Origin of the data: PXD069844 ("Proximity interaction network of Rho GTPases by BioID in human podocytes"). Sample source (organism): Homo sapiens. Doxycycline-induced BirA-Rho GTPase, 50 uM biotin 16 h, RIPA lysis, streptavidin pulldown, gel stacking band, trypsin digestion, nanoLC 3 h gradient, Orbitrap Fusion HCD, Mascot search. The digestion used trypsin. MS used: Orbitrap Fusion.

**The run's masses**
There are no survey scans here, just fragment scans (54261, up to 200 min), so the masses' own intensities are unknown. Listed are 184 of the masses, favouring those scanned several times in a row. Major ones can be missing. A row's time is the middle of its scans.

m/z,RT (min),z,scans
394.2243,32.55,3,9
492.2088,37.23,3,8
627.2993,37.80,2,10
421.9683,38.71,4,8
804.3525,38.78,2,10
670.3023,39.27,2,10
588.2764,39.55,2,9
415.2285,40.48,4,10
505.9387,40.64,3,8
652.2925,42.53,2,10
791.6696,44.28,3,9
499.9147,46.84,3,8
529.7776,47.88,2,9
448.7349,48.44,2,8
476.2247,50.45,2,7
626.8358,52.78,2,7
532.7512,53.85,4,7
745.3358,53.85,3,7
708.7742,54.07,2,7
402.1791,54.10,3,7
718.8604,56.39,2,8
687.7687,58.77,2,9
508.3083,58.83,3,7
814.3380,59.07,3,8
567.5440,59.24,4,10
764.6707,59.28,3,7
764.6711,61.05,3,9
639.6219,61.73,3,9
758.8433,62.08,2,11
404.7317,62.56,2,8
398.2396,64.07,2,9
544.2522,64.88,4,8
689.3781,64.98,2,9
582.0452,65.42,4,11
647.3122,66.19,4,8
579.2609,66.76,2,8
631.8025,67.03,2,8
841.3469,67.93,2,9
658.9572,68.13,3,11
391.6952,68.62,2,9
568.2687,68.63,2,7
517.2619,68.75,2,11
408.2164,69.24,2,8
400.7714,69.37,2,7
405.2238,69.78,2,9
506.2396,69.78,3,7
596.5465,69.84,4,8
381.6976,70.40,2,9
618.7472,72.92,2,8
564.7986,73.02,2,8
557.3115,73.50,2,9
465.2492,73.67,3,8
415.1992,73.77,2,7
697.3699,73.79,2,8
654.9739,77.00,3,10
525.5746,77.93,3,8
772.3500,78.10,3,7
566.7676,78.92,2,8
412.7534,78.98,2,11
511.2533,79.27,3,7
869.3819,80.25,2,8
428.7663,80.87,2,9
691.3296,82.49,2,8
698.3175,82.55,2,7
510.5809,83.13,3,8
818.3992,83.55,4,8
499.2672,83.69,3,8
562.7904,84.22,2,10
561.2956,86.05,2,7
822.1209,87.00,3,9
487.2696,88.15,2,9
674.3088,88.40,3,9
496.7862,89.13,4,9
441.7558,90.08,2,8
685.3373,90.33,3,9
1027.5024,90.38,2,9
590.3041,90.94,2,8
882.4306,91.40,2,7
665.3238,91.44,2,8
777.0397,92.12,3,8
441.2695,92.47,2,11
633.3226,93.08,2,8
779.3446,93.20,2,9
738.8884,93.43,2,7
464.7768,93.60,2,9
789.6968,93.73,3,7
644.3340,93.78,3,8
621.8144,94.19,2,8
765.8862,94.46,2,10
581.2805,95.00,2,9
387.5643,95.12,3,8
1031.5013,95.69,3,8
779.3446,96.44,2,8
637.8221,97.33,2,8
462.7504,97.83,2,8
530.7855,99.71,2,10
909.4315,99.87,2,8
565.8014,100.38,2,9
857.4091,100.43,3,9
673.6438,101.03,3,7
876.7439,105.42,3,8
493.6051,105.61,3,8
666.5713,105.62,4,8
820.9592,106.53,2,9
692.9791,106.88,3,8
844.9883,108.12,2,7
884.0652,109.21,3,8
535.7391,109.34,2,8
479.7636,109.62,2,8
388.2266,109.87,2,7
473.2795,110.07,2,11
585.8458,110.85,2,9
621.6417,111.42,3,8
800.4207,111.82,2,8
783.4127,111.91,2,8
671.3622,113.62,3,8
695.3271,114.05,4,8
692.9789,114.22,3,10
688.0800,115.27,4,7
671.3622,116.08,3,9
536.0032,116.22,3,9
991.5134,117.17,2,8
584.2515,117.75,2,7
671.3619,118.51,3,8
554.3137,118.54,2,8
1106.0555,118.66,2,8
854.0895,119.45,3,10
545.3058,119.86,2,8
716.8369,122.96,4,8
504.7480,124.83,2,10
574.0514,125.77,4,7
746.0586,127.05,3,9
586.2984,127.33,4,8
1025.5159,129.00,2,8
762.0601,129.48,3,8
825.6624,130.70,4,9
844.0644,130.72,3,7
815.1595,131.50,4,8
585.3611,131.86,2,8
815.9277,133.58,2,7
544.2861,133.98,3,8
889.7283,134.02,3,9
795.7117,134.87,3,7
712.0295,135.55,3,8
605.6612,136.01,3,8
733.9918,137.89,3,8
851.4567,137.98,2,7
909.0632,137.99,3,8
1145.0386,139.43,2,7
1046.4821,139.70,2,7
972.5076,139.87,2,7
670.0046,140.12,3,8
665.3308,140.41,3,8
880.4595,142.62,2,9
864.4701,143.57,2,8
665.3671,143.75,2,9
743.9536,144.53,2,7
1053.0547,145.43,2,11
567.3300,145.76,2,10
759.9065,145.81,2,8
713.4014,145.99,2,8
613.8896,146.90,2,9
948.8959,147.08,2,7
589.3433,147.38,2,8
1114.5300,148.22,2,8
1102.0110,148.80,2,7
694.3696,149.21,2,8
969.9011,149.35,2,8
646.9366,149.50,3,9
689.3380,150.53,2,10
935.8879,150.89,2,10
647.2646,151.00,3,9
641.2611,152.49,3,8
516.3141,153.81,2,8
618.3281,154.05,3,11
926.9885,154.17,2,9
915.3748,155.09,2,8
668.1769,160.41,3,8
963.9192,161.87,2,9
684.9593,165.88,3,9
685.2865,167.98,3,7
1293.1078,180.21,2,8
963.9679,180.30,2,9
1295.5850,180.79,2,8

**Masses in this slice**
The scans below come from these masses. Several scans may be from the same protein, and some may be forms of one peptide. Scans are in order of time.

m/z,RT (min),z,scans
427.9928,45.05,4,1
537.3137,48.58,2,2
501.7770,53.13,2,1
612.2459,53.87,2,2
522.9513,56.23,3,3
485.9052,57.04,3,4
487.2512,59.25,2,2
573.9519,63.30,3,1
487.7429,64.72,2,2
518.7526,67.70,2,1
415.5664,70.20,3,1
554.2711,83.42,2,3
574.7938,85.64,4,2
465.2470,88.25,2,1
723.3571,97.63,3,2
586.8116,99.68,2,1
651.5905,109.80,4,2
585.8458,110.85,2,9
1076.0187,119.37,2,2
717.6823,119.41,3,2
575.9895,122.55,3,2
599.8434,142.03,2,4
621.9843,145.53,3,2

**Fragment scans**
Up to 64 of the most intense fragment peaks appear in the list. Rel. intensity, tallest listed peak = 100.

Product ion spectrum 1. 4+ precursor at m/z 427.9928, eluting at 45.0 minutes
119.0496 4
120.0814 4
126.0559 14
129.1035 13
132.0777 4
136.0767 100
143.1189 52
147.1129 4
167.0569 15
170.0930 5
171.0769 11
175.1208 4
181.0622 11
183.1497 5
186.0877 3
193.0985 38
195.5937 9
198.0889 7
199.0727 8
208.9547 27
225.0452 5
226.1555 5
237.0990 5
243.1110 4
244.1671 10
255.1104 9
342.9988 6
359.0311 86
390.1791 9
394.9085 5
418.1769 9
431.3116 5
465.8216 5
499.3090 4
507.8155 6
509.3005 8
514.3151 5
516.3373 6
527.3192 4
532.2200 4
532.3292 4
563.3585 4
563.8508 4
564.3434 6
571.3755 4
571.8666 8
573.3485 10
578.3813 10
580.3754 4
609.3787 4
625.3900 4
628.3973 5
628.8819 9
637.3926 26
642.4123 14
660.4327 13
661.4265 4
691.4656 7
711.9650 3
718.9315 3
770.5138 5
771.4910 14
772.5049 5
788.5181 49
What it could be:
* QSGYGGQTK[Methyl]PIFRKK (high)
Identified fragments: 120.0814 [F immonium]; 129.1035 [y1-H2O]; 136.0767 [Y immonium]; 147.1129 [y1]; 198.0889 [b2-H2O]; 199.0727 [b2-NH3]; 243.1110 [int GGQ]; 255.1104 [b3-H2O]; 418.1769 [b4-H2O]; 431.3116 [y3]; 465.8216 [y7++]; 514.3151 [int PIFR]; 516.3373 [y8++]; 532.2200 [b6-H2O]; 571.3755 [y9-H2O++]; 571.8666 [y9-NH3++]; 578.3813 [y4]; 580.3754 [y9++]; 628.3973 [y11-H2O++]; 628.8819 [y11-NH3++]; 637.3926 [y11++]; 642.4123 [int PIFRK]; 691.4656 [y5]; 718.9315 [y12++]; 771.4910 [y6-NH3]; 788.5181 [y6]

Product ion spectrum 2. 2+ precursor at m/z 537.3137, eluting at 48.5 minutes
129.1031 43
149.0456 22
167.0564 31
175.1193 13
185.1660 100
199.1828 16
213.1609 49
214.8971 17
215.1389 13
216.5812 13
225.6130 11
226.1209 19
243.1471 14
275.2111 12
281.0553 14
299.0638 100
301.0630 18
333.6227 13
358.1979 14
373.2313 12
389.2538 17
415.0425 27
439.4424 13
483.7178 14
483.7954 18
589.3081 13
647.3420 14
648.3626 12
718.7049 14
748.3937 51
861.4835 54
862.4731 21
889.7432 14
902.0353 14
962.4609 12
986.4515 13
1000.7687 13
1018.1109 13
What it could be:
* VLLTEENKK (very high)
Identified fragments: 129.1031 [y1-H2O]; 185.1660 [a2]; 213.1609 [b2]; 275.2111 [y2]; 389.2538 [y3]; 647.3420 [y5]; 748.3937 [y6]; 861.4835 [y7]

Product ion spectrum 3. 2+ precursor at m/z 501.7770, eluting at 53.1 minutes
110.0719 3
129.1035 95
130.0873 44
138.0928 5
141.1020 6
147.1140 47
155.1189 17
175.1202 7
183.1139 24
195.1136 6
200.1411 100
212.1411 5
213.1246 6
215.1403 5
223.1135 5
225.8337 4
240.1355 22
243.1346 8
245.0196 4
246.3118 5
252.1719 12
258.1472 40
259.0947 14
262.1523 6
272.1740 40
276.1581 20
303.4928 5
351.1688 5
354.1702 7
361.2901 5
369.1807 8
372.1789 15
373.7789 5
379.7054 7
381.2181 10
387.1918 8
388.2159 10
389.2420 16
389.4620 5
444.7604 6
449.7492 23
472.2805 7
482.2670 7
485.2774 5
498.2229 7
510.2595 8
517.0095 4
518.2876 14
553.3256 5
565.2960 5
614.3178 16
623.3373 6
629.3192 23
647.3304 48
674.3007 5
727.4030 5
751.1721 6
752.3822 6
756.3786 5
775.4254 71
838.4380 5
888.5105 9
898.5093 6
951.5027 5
What it could be:
* NLKEEIEK (very high)
Identified fragments: 129.1035 [y1-H2O]; 130.0873 [y1-NH3]; 147.1140 [y1]; 200.1411 [a2]; 215.1403 [int EI-CO]; 243.1346 [int EI]; 258.1472 [y2-H2O]; 259.0947 [int EE]; 276.1581 [y2]; 354.1702 [int EEI-H2O]; 369.1807 [int KEE-H2O]; 372.1789 [int EEI]; 379.7054 [y6-NH3++]; 387.1918 [int KEE]; 388.2159 [y6++]; 389.2420 [y3]; 444.7604 [y7++]; 485.2774 [b4]; 518.2876 [y4]; 614.3178 [b5]; 629.3192 [y5-H2O]; 647.3304 [y5]; 727.4030 [b6]; 775.4254 [y6]; 838.4380 [b7-H2O]; 888.5105 [y7]

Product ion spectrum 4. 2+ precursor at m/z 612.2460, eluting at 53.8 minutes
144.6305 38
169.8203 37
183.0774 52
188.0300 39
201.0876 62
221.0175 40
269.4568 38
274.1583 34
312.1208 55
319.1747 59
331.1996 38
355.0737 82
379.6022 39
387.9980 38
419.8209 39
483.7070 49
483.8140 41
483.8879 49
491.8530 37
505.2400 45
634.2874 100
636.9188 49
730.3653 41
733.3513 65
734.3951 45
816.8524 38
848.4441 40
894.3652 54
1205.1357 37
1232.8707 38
What it could be:
* EAEC[Carboxymethyl]VEADSGR (very high)
Identified fragments: 183.0774 [b2-H2O]; 201.0876 [b2]; 312.1208 [b3-H2O]; 319.1747 [y3]; 505.2400 [y5]; 634.2874 [y6]; 733.3513 [y7]; 894.3652 [y8]

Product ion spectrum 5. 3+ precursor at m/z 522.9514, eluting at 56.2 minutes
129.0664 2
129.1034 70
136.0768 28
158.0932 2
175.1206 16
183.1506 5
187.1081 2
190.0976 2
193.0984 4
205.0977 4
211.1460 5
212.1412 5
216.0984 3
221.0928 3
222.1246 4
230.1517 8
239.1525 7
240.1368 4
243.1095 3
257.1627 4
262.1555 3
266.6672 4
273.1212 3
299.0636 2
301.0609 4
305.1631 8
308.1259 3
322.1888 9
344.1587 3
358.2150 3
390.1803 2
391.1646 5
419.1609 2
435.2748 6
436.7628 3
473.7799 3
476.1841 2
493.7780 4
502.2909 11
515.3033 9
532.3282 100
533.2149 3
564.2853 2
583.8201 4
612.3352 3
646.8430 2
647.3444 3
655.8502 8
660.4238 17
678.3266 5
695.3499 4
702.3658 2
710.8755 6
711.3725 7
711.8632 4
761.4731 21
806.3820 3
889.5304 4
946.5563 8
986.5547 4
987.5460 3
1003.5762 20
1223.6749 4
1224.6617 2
What it could be:
* KQSGYGGQTKPIFR (very high)
Identified fragments: 136.0768 [Y immonium]; 158.0932 [y1-NH3]; 175.1206 [y1]; 183.1506 [int PI-CO]; 193.0984 [int GY-CO]; 211.1460 [int PI]; 212.1412 [int TK-H2O]; 216.0984 [int QS]; 221.0928 [int GY]; 230.1517 [int TK]; 239.1525 [b2-H2O]; 240.1368 [b2-NH3]; 243.1095 [int GGQ]; 257.1627 [b2]; 266.6672 [y4++]; 273.1212 [int QSG]; 305.1631 [y2-NH3]; 308.1259 [int SGY]; 322.1888 [y2]; 344.1587 [int GGQT]; 358.2150 [int PIF]; 435.2748 [y3]; 473.7799 [y8++]; 493.7780 [y9-NH3++]; 502.2909 [y9++]; 515.3033 [y4-NH3]; 532.3282 [y4]; 564.2853 [b5]; 583.8201 [y10++]; 612.3352 [y11++]; 646.8430 [y12-H2O++]; 647.3444 [y12-NH3++]; 655.8502 [y12++]; 660.4238 [y5]; 678.3266 [b7]; 710.8755 [y13-H2O++]; 711.3725 [y13-NH3++]; 761.4731 [y6]; 806.3820 [b8]; 889.5304 [y7]; 946.5563 [y8]; 986.5547 [y9-NH3]; 1003.5762 [y9]

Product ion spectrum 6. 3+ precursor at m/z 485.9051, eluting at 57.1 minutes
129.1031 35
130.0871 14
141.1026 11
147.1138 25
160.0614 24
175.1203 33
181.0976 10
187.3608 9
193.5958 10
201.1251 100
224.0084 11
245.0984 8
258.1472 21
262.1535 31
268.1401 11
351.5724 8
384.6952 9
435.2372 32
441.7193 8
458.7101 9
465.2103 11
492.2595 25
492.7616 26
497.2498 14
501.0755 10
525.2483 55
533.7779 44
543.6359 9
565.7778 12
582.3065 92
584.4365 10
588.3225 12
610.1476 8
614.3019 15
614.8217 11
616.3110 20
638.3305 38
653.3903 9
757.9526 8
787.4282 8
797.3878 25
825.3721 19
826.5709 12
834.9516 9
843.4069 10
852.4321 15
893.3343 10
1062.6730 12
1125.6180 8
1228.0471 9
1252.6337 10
What it could be:
* DLPM[Oxidation]NPRPQESR (very high)
Identified fragments: 175.1203 [y1]; 201.1251 [a2]; 262.1535 [y2]; 435.2372 [y7++]; 492.2595 [y8++]; 492.7616 [y8++ iso1]; 533.7779 [y9-CH4SO++]; 565.7778 [y9++]; 582.3065 [y10-CH4SO++]; 614.3019 [y10++]; 616.3110 [y5]

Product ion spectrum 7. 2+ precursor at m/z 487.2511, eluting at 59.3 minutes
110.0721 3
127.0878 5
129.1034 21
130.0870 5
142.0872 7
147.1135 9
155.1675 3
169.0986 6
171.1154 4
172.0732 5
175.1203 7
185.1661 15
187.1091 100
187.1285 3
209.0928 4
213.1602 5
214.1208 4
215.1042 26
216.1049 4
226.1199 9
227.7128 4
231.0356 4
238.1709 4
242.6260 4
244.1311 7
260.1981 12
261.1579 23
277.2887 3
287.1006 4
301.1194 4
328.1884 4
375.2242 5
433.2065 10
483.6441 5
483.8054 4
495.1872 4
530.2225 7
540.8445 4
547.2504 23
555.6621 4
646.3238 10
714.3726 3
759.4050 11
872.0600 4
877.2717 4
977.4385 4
What it could be:
* DVLVNGDNK (very high)
Identified fragments: 129.1034 [y1-H2O]; 130.0870 [y1-NH3]; 147.1135 [y1]; 172.0732 [int NG]; 185.1661 [int VL-CO]; 187.1091 [a2]; 213.1602 [int VL]; 214.1208 [int VN]; 215.1042 [b2]; 244.1311 [y2-NH3]; 261.1579 [y2]; 287.1006 [int NGD]; 328.1884 [b3]; 433.2065 [y4]; 530.2225 [y5-NH3]; 547.2504 [y5]; 646.3238 [y6]; 759.4050 [y7]

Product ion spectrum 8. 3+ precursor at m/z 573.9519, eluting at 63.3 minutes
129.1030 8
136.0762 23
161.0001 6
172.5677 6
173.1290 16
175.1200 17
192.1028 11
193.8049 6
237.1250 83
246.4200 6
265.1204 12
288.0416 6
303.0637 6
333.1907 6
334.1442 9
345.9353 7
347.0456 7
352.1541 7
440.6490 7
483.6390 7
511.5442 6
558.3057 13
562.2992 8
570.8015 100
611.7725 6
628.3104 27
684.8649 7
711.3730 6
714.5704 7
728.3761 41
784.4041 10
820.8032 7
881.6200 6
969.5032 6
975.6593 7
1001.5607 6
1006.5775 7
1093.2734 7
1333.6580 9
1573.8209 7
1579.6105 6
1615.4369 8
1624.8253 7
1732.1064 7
What it could be:
* TYSIDGPNASRPQSAR (high)
Identified fragments: 136.0762 [Y immonium]; 175.1200 [y1]; 237.1250 [a2]; 265.1204 [b2]; 333.1907 [y3]; 334.1442 [b3-H2O]; 352.1541 [b3]; 558.3057 [y5]; 570.8015 [y11++]; 628.3104 [y12++]; 684.8649 [y13++]; 728.3761 [y14++]; 784.4041 [y7-NH3]; 969.5032 [y9-NH3]

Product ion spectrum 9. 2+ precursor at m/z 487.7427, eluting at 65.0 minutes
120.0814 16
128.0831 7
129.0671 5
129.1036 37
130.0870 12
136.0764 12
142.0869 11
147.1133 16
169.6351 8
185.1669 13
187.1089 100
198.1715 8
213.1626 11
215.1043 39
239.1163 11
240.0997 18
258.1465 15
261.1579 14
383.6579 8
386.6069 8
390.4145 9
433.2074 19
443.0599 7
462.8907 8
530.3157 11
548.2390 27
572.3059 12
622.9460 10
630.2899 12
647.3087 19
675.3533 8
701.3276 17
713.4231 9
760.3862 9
Relative to scan 7, the neutral mass is about 0.98 Da heavier. The peaks in common include that scan's b2, y1, y2 and y4. Shifted by that mass: scan 7's y5 to 548.2390, y6 to 647.3087, y7 to 760.3862.
What it could be:
* DVLVN[Deamidated]GDNK (very high)
Identified fragments: 129.1036 [y1-H2O]; 130.0870 [y1-NH3]; 147.1133 [y1]; 185.1669 [int VL-CO]; 187.1089 [a2]; 213.1626 [int VL]; 215.1043 [b2]; 261.1579 [y2]; 433.2074 [y4]; 548.2390 [y5]; 630.2899 [y6-NH3]; 647.3087 [y6]; 760.3862 [y7]

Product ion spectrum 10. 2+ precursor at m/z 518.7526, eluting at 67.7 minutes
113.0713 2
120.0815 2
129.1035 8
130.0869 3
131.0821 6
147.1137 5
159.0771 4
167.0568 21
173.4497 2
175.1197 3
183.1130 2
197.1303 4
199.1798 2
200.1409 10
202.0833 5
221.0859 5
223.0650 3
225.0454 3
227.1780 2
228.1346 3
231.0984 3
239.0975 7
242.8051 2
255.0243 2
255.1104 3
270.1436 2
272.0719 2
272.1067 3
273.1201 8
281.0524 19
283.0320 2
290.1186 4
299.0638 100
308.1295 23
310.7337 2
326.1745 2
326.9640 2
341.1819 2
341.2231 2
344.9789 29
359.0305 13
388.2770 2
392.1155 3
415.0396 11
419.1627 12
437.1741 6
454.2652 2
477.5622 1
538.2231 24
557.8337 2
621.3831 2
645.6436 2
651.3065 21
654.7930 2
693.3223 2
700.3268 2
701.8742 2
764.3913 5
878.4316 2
What it could be:
* ASNIITEC[Carboxymethyl]K (very high)
Identified fragments: 129.1035 [y1-H2O]; 130.0869 [y1-NH3]; 131.0821 [a2]; 147.1137 [y1]; 159.0771 [b2]; 255.1104 [b3-H2O]; 273.1201 [b3]; 290.1186 [y2-H2O]; 308.1295 [y2]; 341.2231 [int NII]; 392.1155 [int TEC[Carboxymethyl]]; 419.1627 [y3-H2O]; 437.1741 [y3]; 538.2231 [y4]; 651.3065 [y5]; 764.3913 [y6]; 878.4316 [y7]

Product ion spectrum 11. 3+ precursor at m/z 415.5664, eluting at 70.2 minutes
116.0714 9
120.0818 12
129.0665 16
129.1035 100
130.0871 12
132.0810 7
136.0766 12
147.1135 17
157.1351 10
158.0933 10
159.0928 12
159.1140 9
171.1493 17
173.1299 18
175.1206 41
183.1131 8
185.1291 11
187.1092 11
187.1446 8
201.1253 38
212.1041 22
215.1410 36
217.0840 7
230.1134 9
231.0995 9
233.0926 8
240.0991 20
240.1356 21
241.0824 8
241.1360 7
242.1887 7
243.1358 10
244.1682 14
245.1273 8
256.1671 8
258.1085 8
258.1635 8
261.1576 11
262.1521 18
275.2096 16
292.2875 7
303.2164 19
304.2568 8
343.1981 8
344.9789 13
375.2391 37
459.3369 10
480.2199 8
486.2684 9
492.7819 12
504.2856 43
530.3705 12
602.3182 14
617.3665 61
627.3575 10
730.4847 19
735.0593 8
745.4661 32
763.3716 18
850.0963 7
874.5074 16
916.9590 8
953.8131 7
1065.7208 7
What it could be:
* LEQEKLELSR (very high)
Identified fragments: 158.0933 [y1-NH3]; 175.1206 [y1]; 215.1410 [a2]; 243.1358 [b2]; 245.1273 [y2-NH3]; 262.1521 [y2]; 343.1981 [a3]; 375.2391 [y3]; 486.2684 [y4-H2O]; 492.7819 [y8-H2O++]; 504.2856 [y4]; 617.3665 [y5]; 745.4661 [y6]; 874.5074 [y7]

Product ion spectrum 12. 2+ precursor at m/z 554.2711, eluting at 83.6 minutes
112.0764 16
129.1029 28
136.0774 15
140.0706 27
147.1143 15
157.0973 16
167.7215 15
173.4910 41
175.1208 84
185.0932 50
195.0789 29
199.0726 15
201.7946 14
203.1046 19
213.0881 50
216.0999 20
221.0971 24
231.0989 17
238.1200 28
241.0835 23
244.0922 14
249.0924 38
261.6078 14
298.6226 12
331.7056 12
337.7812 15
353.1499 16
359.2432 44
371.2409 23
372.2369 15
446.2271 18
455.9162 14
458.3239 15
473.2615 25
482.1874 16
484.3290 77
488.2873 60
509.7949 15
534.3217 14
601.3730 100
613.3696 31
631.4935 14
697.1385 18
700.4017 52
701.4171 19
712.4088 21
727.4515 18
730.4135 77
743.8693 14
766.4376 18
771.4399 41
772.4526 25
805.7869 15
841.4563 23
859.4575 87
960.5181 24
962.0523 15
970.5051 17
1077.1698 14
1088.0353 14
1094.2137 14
What it could be:
* M[Oxidation]TEELEALR (very high)
Identified fragments: 175.1208 [y1]; 185.0932 [b2-CH4SO]; 221.0971 [a2]; 249.0924 [b2]; 359.2432 [y3]; 488.2873 [y4]; 601.3730 [y5]; 712.4088 [y6-H2O]; 730.4135 [y6]; 841.4563 [y7-H2O]; 859.4575 [y7]; 960.5181 [y8]

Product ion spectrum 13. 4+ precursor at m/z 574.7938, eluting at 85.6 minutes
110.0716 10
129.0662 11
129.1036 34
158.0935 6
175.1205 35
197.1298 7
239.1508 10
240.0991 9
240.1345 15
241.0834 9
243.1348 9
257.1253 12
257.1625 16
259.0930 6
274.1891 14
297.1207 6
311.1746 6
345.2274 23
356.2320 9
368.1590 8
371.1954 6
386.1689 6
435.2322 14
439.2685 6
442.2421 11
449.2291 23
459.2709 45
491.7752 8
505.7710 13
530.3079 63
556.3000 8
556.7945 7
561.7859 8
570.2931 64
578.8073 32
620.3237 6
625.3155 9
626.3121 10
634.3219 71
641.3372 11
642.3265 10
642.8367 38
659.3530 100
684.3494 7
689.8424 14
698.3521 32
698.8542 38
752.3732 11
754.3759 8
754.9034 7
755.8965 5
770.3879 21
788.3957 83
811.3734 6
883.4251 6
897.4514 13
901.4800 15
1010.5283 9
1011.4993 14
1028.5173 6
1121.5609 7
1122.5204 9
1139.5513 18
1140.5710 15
What it could be:
* KQVTESSHLEQQLEEANAVR (very high)
Identified fragments: 110.0716 [H immonium]; 158.0935 [y1-NH3]; 175.1205 [y1]; 239.1508 [b2-H2O]; 240.1345 [b2-NH3]; 241.0834 [int EE-H2O]; 243.1348 [int LE]; 257.1253 [int QQ]; 257.1625 [b2]; 259.0930 [int EE]; 274.1891 [y2]; 345.2274 [y3]; 356.2320 [b3]; 368.1590 [int EQQ-H2O]; 371.1954 [int LEQ]; 386.1689 [int EQQ]; 439.2685 [b4-H2O]; 442.2421 [y4-NH3]; 449.2291 [b8++]; 459.2709 [y4]; 505.7710 [b9++]; 530.3079 [y5]; 570.2931 [b10++]; 625.3155 [b11-H2O++]; 634.3219 [b11++]; 641.3372 [y6-H2O]; 642.3265 [y6-NH3]; 659.3530 [y6]; 689.8424 [b12-NH3++]; 698.3521 [b12++]; 698.8542 [b12++ iso1]; 770.3879 [y7-H2O]; 788.3957 [y7]; 897.4514 [b8]; 901.4800 [y8]; 1010.5283 [b9]; 1011.4993 [y18-H2O++]; 1121.5609 [b10-H2O]; 1140.5710 [y10-NH3]

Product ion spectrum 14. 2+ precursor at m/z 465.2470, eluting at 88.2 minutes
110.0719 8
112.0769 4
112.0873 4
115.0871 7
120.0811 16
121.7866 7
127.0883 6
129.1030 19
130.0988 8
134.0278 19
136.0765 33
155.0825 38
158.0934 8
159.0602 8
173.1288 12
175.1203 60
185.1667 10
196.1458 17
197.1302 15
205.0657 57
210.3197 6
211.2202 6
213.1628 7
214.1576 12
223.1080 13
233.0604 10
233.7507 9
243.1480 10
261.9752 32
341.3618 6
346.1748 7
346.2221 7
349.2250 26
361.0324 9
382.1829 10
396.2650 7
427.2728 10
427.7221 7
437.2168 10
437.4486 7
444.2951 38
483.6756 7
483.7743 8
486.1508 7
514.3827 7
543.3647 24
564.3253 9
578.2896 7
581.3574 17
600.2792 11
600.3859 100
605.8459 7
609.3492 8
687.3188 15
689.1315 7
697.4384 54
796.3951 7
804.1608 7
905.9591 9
What it could be:
* C[Carboxymethyl]APGVGLVR (very high)
Identified fragments: 112.0873 [R-NH3 immonium]; 127.0883 [int PG-CO]; 134.0278 [a1]; 155.0825 [int PG]; 158.0934 [y1-NH3]; 175.1203 [y1]; 185.1667 [int LV-CO]; 205.0657 [a2]; 213.1628 [int LV]; 233.0604 [b2]; 349.2250 [y7++]; 427.2728 [y4-NH3]; 444.2951 [y4]; 543.3647 [y5]; 600.3859 [y6]; 697.4384 [y7]

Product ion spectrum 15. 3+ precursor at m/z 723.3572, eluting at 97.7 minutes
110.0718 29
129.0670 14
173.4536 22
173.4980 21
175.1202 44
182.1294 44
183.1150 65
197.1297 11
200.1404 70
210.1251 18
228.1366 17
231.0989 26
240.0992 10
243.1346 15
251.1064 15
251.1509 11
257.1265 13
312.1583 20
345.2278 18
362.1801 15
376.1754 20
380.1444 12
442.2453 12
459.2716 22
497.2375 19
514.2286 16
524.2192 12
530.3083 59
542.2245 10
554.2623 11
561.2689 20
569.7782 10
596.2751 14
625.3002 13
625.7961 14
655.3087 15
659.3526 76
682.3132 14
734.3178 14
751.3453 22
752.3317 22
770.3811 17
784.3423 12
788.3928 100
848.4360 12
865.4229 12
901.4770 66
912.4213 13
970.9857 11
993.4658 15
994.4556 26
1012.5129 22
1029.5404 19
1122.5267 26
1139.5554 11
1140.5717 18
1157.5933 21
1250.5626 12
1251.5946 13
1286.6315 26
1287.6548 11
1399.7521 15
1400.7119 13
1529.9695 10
Compared with scan 13, the neutral mass is about 128.10 Da lighter. Recurring here: scan 13's y1, y3, y4, y5, y6, y7 and y8. Moved by the same mass: that scan's b3 to 228.1366 (b2 here).
What it could be:
* QVTESSHLEQQLEEANAVR (very high)
Identified fragments: 110.0718 [H immonium]; 175.1202 [y1]; 200.1404 [a2]; 210.1251 [b2-H2O]; 228.1366 [b2]; 231.0989 [int TE]; 243.1346 [int LE]; 251.1509 [int HL]; 257.1265 [int QQ]; 312.1583 [b3-NH3]; 345.2278 [y3]; 376.1754 [b7-H2O++]; 442.2453 [y4-NH3]; 459.2716 [y4]; 497.2375 [b9-H2O++]; 530.3083 [y5]; 561.2689 [b10-H2O++]; 625.3002 [b11-H2O++]; 625.7961 [b11-NH3++]; 659.3526 [y6]; 751.3453 [b7-H2O]; 752.3317 [b7-NH3]; 770.3811 [y7-H2O]; 788.3928 [y7]; 865.4229 [b8-NH3]; 901.4770 [y8]; 912.4213 [b16++]; 970.9857 [y17++]; 993.4658 [b9-H2O]; 994.4556 [b9-NH3]; 1012.5129 [y9-NH3]; 1029.5404 [y9]; 1122.5267 [b10-NH3]; 1139.5554 [b10]; 1140.5717 [y10-NH3]; 1157.5933 [y10]; 1250.5626 [b11-NH3]; 1286.6315 [y11]; 1399.7521 [y12]

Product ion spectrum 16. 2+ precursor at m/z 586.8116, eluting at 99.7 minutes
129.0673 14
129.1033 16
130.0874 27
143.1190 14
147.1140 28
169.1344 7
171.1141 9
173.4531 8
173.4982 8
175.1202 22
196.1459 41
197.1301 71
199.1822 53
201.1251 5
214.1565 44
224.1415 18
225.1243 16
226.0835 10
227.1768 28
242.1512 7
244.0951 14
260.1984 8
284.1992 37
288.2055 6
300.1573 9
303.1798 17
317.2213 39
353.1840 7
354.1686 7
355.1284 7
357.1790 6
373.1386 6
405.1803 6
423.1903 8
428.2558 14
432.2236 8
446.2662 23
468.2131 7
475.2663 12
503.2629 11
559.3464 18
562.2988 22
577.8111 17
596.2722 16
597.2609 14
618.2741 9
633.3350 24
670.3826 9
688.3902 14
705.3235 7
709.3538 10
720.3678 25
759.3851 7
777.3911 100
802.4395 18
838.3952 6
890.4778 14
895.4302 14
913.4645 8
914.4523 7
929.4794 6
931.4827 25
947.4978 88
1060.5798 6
What it could be:
* QLENELEGLK (very high)
Identified fragments: 129.1033 [y1-H2O]; 130.0874 [y1-NH3]; 147.1140 [y1]; 214.1565 [a2]; 224.1415 [b2-H2O]; 225.1243 [b2-NH3]; 242.1512 [b2]; 260.1984 [y2]; 300.1573 [int LEG]; 317.2213 [y3]; 353.1840 [b3-H2O]; 354.1686 [b3-NH3]; 355.1284 [int ENE-H2O]; 357.1790 [int LEN]; 373.1386 [int ENE]; 428.2558 [y4-H2O]; 446.2662 [y4]; 468.2131 [b4-NH3]; 559.3464 [y5]; 577.8111 [parent-H2O++]; 596.2722 [b5-H2O]; 597.2609 [b5-NH3]; 670.3826 [y6-H2O]; 688.3902 [y6]; 709.3538 [b6-H2O]; 802.4395 [y7]; 838.3952 [b7-H2O]; 895.4302 [b8-H2O]; 913.4645 [y8-H2O]; 914.4523 [y8-NH3]; 931.4827 [y8]
Apparently also in the isolation window: LLGLGSASGSVGR, 2+, precursor 587.33. Ions: 175.1202 [y1]; 227.1768 [b2]; 284.1992 [b3]; 475.2663 [y5]; 562.2988 [y6]; 633.3350 [y7]; 720.3678 [y8]; 777.3911 [y9]; 890.4778 [y10]; 947.4978 [y11]; 1060.5798 [y12]

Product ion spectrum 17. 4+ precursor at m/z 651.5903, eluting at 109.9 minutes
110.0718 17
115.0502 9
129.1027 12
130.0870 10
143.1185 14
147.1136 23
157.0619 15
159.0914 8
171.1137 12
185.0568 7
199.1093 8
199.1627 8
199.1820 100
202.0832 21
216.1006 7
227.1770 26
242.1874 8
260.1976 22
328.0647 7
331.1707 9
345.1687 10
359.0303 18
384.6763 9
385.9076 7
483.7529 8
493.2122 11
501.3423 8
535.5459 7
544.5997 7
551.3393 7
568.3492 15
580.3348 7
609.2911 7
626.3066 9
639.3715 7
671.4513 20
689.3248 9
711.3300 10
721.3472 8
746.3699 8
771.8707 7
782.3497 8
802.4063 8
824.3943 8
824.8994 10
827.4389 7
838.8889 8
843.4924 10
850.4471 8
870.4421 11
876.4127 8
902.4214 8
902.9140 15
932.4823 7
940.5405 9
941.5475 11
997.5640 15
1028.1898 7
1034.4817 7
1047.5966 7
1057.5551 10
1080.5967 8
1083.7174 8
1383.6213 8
What it could be:
* LISNPTNFNHIAHM[Oxidation]GPGDGIQILK (high)
Identified fragments: 110.0718 [H immonium]; 129.1027 [y1-H2O]; 130.0870 [y1-NH3]; 147.1136 [y1]; 199.1820 [a2]; 227.1770 [b2]; 242.1874 [y2-H2O]; 260.1976 [y2]; 501.3423 [y4]; 671.4513 [y6]; 843.4924 [y8]; 850.4471 [y16-NH3++]; 870.4421 [b8-NH3]; 932.4823 [y17++]; 940.5405 [y9]; 997.5640 [y10]

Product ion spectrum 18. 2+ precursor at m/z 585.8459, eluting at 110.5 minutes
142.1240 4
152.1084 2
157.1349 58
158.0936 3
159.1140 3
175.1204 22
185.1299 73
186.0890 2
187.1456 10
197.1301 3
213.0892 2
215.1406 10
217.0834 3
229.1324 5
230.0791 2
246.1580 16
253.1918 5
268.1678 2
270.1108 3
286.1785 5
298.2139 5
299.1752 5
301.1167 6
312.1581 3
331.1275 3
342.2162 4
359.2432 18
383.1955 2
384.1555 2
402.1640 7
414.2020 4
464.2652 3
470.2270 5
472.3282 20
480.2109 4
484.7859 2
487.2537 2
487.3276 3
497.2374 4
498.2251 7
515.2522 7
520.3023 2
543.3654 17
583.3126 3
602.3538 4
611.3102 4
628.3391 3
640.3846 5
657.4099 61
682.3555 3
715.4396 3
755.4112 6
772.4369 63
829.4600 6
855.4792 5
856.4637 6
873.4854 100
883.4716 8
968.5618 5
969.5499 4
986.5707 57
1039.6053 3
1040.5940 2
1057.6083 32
What it could be:
* IALTDNALIAR (very high)
Identified fragments: 157.1349 [a2]; 158.0936 [y1-NH3]; 175.1204 [y1]; 185.1299 [b2]; 186.0890 [int NA]; 187.1456 [int LT-CO]; 197.1301 [int LT-H2O]; 215.1406 [int LT]; 217.0834 [int TD]; 229.1324 [y2-NH3]; 230.0791 [int DN]; 246.1580 [y2]; 268.1678 [int ALT-H2O]; 286.1785 [int ALT]; 298.2139 [b3]; 299.1752 [int NAL]; 301.1167 [int DNA]; 331.1275 [int TDN]; 342.2162 [y3-NH3]; 359.2432 [y3]; 402.1640 [int TDNA]; 414.2020 [int DNAL]; 472.3282 [y4]; 484.7859 [y9-H2O++]; 520.3023 [y10-H2O++]; 543.3654 [y5]; 611.3102 [b6-NH3]; 628.3391 [b6]; 640.3846 [y6-NH3]; 657.4099 [y6]; 755.4112 [y7-NH3]; 772.4369 [y7]; 855.4792 [y8-H2O]; 856.4637 [y8-NH3]; 873.4854 [y8]; 968.5618 [y9-H2O]; 969.5499 [y9-NH3]; 986.5707 [y9]; 1039.6053 [y10-H2O]; 1057.6083 [y10]

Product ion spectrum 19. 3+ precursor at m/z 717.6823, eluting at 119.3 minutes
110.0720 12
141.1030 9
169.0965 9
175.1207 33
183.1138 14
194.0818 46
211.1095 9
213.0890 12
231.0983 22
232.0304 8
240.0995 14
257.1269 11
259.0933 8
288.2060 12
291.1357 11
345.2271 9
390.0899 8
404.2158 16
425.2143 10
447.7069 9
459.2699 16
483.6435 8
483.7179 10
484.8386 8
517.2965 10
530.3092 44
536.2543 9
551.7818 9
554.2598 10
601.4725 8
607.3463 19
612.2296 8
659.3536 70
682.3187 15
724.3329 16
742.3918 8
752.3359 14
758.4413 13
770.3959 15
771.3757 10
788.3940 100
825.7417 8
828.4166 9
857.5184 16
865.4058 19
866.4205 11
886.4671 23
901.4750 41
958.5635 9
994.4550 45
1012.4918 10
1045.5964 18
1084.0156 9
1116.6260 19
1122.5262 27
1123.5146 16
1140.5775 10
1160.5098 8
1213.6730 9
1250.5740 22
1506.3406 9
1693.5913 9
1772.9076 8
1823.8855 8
Against scan 15, the neutral mass is about 17.02 Da lighter. Shared peaks include scan 15's y1, y3, y4, y5, y6, y7 and y8. Shifted by that mass: scan 15's b2 to 211.1095, b10 to 1122.5262.
What it could be:
* [Gln->pyro-Glu]-QVTESSHLEQQLEEANAVR (very high)
Identified fragments: 110.0720 [H immonium]; 175.1207 [y1]; 183.1138 [a2]; 194.0818 [b2-NH3]; 211.1095 [b2]; 213.0890 [int TE-H2O]; 231.0983 [int TE]; 257.1269 [int QQ]; 259.0933 [int EE]; 345.2271 [y3]; 425.2143 [int SSHL]; 459.2699 [y4]; 530.3092 [y5]; 659.3536 [y6]; 724.3329 [a7]; 752.3359 [b7]; 770.3959 [y7-H2O]; 771.3757 [y7-NH3]; 788.3940 [y7]; 865.4058 [b8]; 901.4750 [y8]; 994.4550 [b9]; 1122.5262 [b10]; 1140.5775 [y10-NH3]; 1250.5740 [b11]

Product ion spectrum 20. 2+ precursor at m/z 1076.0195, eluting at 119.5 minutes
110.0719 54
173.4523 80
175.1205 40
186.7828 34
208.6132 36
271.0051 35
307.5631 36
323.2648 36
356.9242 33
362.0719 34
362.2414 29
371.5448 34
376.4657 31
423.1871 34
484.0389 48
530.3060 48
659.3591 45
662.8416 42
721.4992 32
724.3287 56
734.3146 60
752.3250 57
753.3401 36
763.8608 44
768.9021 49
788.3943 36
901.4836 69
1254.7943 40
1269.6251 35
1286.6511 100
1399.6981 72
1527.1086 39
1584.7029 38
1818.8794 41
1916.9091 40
Same neutral mass as scan 19, in a different charge state and at about the same time. Shared peaks include scan 19's b7, y1, y5, y6, y7 and y8.
What it could be:
* [Gln->pyro-Glu]-QVTESSHLEQQLEEANAVR (high)
Identified fragments: 110.0719 [H immonium]; 175.1205 [y1]; 423.1871 [b4-H2O]; 530.3060 [y5]; 659.3591 [y6]; 724.3287 [a7]; 734.3146 [b7-H2O]; 752.3250 [b7]; 768.9021 [y13++]; 788.3943 [y7]; 901.4836 [y8]; 1269.6251 [y11-NH3]; 1286.6511 [y11]; 1399.6981 [y12]

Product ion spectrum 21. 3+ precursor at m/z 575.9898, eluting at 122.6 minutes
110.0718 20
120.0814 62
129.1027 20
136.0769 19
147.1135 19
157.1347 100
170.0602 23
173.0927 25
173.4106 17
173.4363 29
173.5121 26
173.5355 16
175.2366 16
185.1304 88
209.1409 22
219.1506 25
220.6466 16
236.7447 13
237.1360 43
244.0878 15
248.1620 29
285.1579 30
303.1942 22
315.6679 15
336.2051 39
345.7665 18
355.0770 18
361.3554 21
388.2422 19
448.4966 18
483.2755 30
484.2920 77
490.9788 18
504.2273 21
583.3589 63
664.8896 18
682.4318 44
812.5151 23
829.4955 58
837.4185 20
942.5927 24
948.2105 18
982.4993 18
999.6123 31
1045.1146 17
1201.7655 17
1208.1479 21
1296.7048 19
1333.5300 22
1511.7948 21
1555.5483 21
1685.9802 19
What it could be:
* IALGNEEGLFVVHVTK (very high)
Identified fragments: 110.0718 [H immonium]; 120.0814 [F immonium]; 129.1027 [y1-H2O]; 147.1135 [y1]; 157.1347 [a2]; 185.1304 [b2]; 209.1409 [int VH-CO]; 237.1360 [int VH]; 248.1620 [y2]; 285.1579 [int LGN]; 336.2051 [int VVH]; 483.2755 [int FVVH]; 484.2920 [y4]; 583.3589 [y5]; 682.4318 [y6]; 829.4955 [y7]; 942.5927 [y8]; 999.6123 [y9]

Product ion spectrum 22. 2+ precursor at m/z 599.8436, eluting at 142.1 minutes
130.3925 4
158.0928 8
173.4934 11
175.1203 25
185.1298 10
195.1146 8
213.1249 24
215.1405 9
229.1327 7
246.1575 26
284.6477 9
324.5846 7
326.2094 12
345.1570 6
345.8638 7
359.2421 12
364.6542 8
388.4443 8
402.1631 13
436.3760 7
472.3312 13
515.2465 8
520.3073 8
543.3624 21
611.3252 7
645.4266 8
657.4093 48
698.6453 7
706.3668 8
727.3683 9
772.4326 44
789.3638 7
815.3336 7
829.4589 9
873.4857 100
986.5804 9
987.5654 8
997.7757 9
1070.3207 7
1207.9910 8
Against scan 18, this peptide measures about 28.00 Da heavier. The peaks in common include scan 18's y2, y3, y4, y5, y6, y7, y8 and y9. Moved by the same mass: that scan's b2 to 213.1249, b3 to 326.2094.
What it could be:
* [Formyl]-IALTDNALIAR (high)
Identified fragments: 158.0928 [y1-NH3]; 175.1203 [y1]; 185.1298 [a2]; 195.1146 [b2-H2O]; 213.1249 [b2]; 215.1405 [int LT]; 229.1327 [y2-NH3]; 246.1575 [y2]; 326.2094 [b3]; 359.2421 [y3]; 402.1631 [int TDNA]; 472.3312 [y4]; 520.3073 [y10-H2O++]; 543.3624 [y5]; 657.4093 [y6]; 727.3683 [b7]; 772.4326 [y7]; 873.4857 [y8]; 986.5804 [y9]

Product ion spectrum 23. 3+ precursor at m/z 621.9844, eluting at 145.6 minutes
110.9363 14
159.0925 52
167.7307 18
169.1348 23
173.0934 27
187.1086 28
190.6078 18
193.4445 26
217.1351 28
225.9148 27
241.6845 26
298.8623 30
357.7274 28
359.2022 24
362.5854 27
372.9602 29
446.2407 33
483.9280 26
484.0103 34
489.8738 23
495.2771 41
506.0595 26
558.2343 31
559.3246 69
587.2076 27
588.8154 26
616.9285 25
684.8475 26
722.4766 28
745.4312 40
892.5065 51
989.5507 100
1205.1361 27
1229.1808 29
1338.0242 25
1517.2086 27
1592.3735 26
What it could be:
* EANNFLWPFK[Carboxymethyl]LSSPR (low)
Identified fragments: 159.0925 [W immonium]; 173.0934 [a2]; 359.2022 [y3]; 446.2407 [y4]; 495.2771 [y8++]; 558.2343 [b5-H2O]; 559.3246 [y5]; 745.4312 [y6]; 892.5065 [y7]; 989.5507 [y8]

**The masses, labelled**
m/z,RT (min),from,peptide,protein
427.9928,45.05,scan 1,QSGYGGQTK[Methyl]PIFRKK,RPL36A (or a close relative)
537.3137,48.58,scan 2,VLLTEENKK,CDC42BPA
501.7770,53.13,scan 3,NLKEEIEK,CDC42BPA
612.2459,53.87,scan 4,EAEC[Carboxymethyl]VEADSGR,"KRT85 (or a close relative), a contaminant"
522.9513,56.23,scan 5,KQSGYGGQTKPIFR,RPL36A (or a close relative)
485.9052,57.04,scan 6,DLPM[Oxidation]NPRPQESR,CDC42BPA
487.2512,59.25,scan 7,DVLVNGDNK,CDC42BPA
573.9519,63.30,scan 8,TYSIDGPNASRPQSAR,ERBIN
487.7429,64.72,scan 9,DVLVN[Deamidated]GDNK,CDC42BPA
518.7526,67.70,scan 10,ASNIITEC[Carboxymethyl]K,CDC42BPA
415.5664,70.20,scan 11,LEQEKLELSR,CDC42BPA (or a close relative)
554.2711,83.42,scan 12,M[Oxidation]TEELEALR,CDC42BPA (or a close relative)
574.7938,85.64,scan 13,KQVTESSHLEQQLEEANAVR,CDC42BPA
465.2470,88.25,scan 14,C[Carboxymethyl]APGVGLVR,CCN1
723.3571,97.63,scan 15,QVTESSHLEQQLEEANAVR,CDC42BPA
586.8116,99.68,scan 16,QLENELEGLK,CDC42BPA
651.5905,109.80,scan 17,LISNPTNFNHIAHM[Oxidation]GPGDGIQILK,CDC42BPA
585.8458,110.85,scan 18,IALTDNALIAR,RPL7
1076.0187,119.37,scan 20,[Gln->pyro-Glu]-QVTESSHLEQQLEEANAVR,CDC42BPA
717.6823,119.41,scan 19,[Gln->pyro-Glu]-QVTESSHLEQQLEEANAVR,CDC42BPA
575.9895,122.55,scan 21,IALGNEEGLFVVHVTK,CDC42BPA
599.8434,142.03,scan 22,[Formyl]-IALTDNALIAR,RPL7
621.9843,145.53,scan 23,EANNFLWPFK[Carboxymethyl]LSSPR (only a guess),"RPL7, if the peptide is right"

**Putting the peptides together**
- Scans 1 and 5: 2 peptides of Large ribosomal subunit protein eL42 (RPL36A, P83881). These scans cover residues 44-59 of its 106 residues. Each could also come from a close relative.
- Scans 2, 3, 6, 7, 9, 10, 11, 12, 13, 15, 16, 17, 19, 20 and 21: 12 peptides of Serine/threonine-protein kinase MRCK alpha (CDC42BPA, Q5VT25). These scans cover residues 127-135, 451-460, 491-498, 501-520, 658-667, 770-778, 845-853, 905-913, 1241-1256 and 1570-1605 of its 1732 residues. 2 of the peptides could also come from a close relative.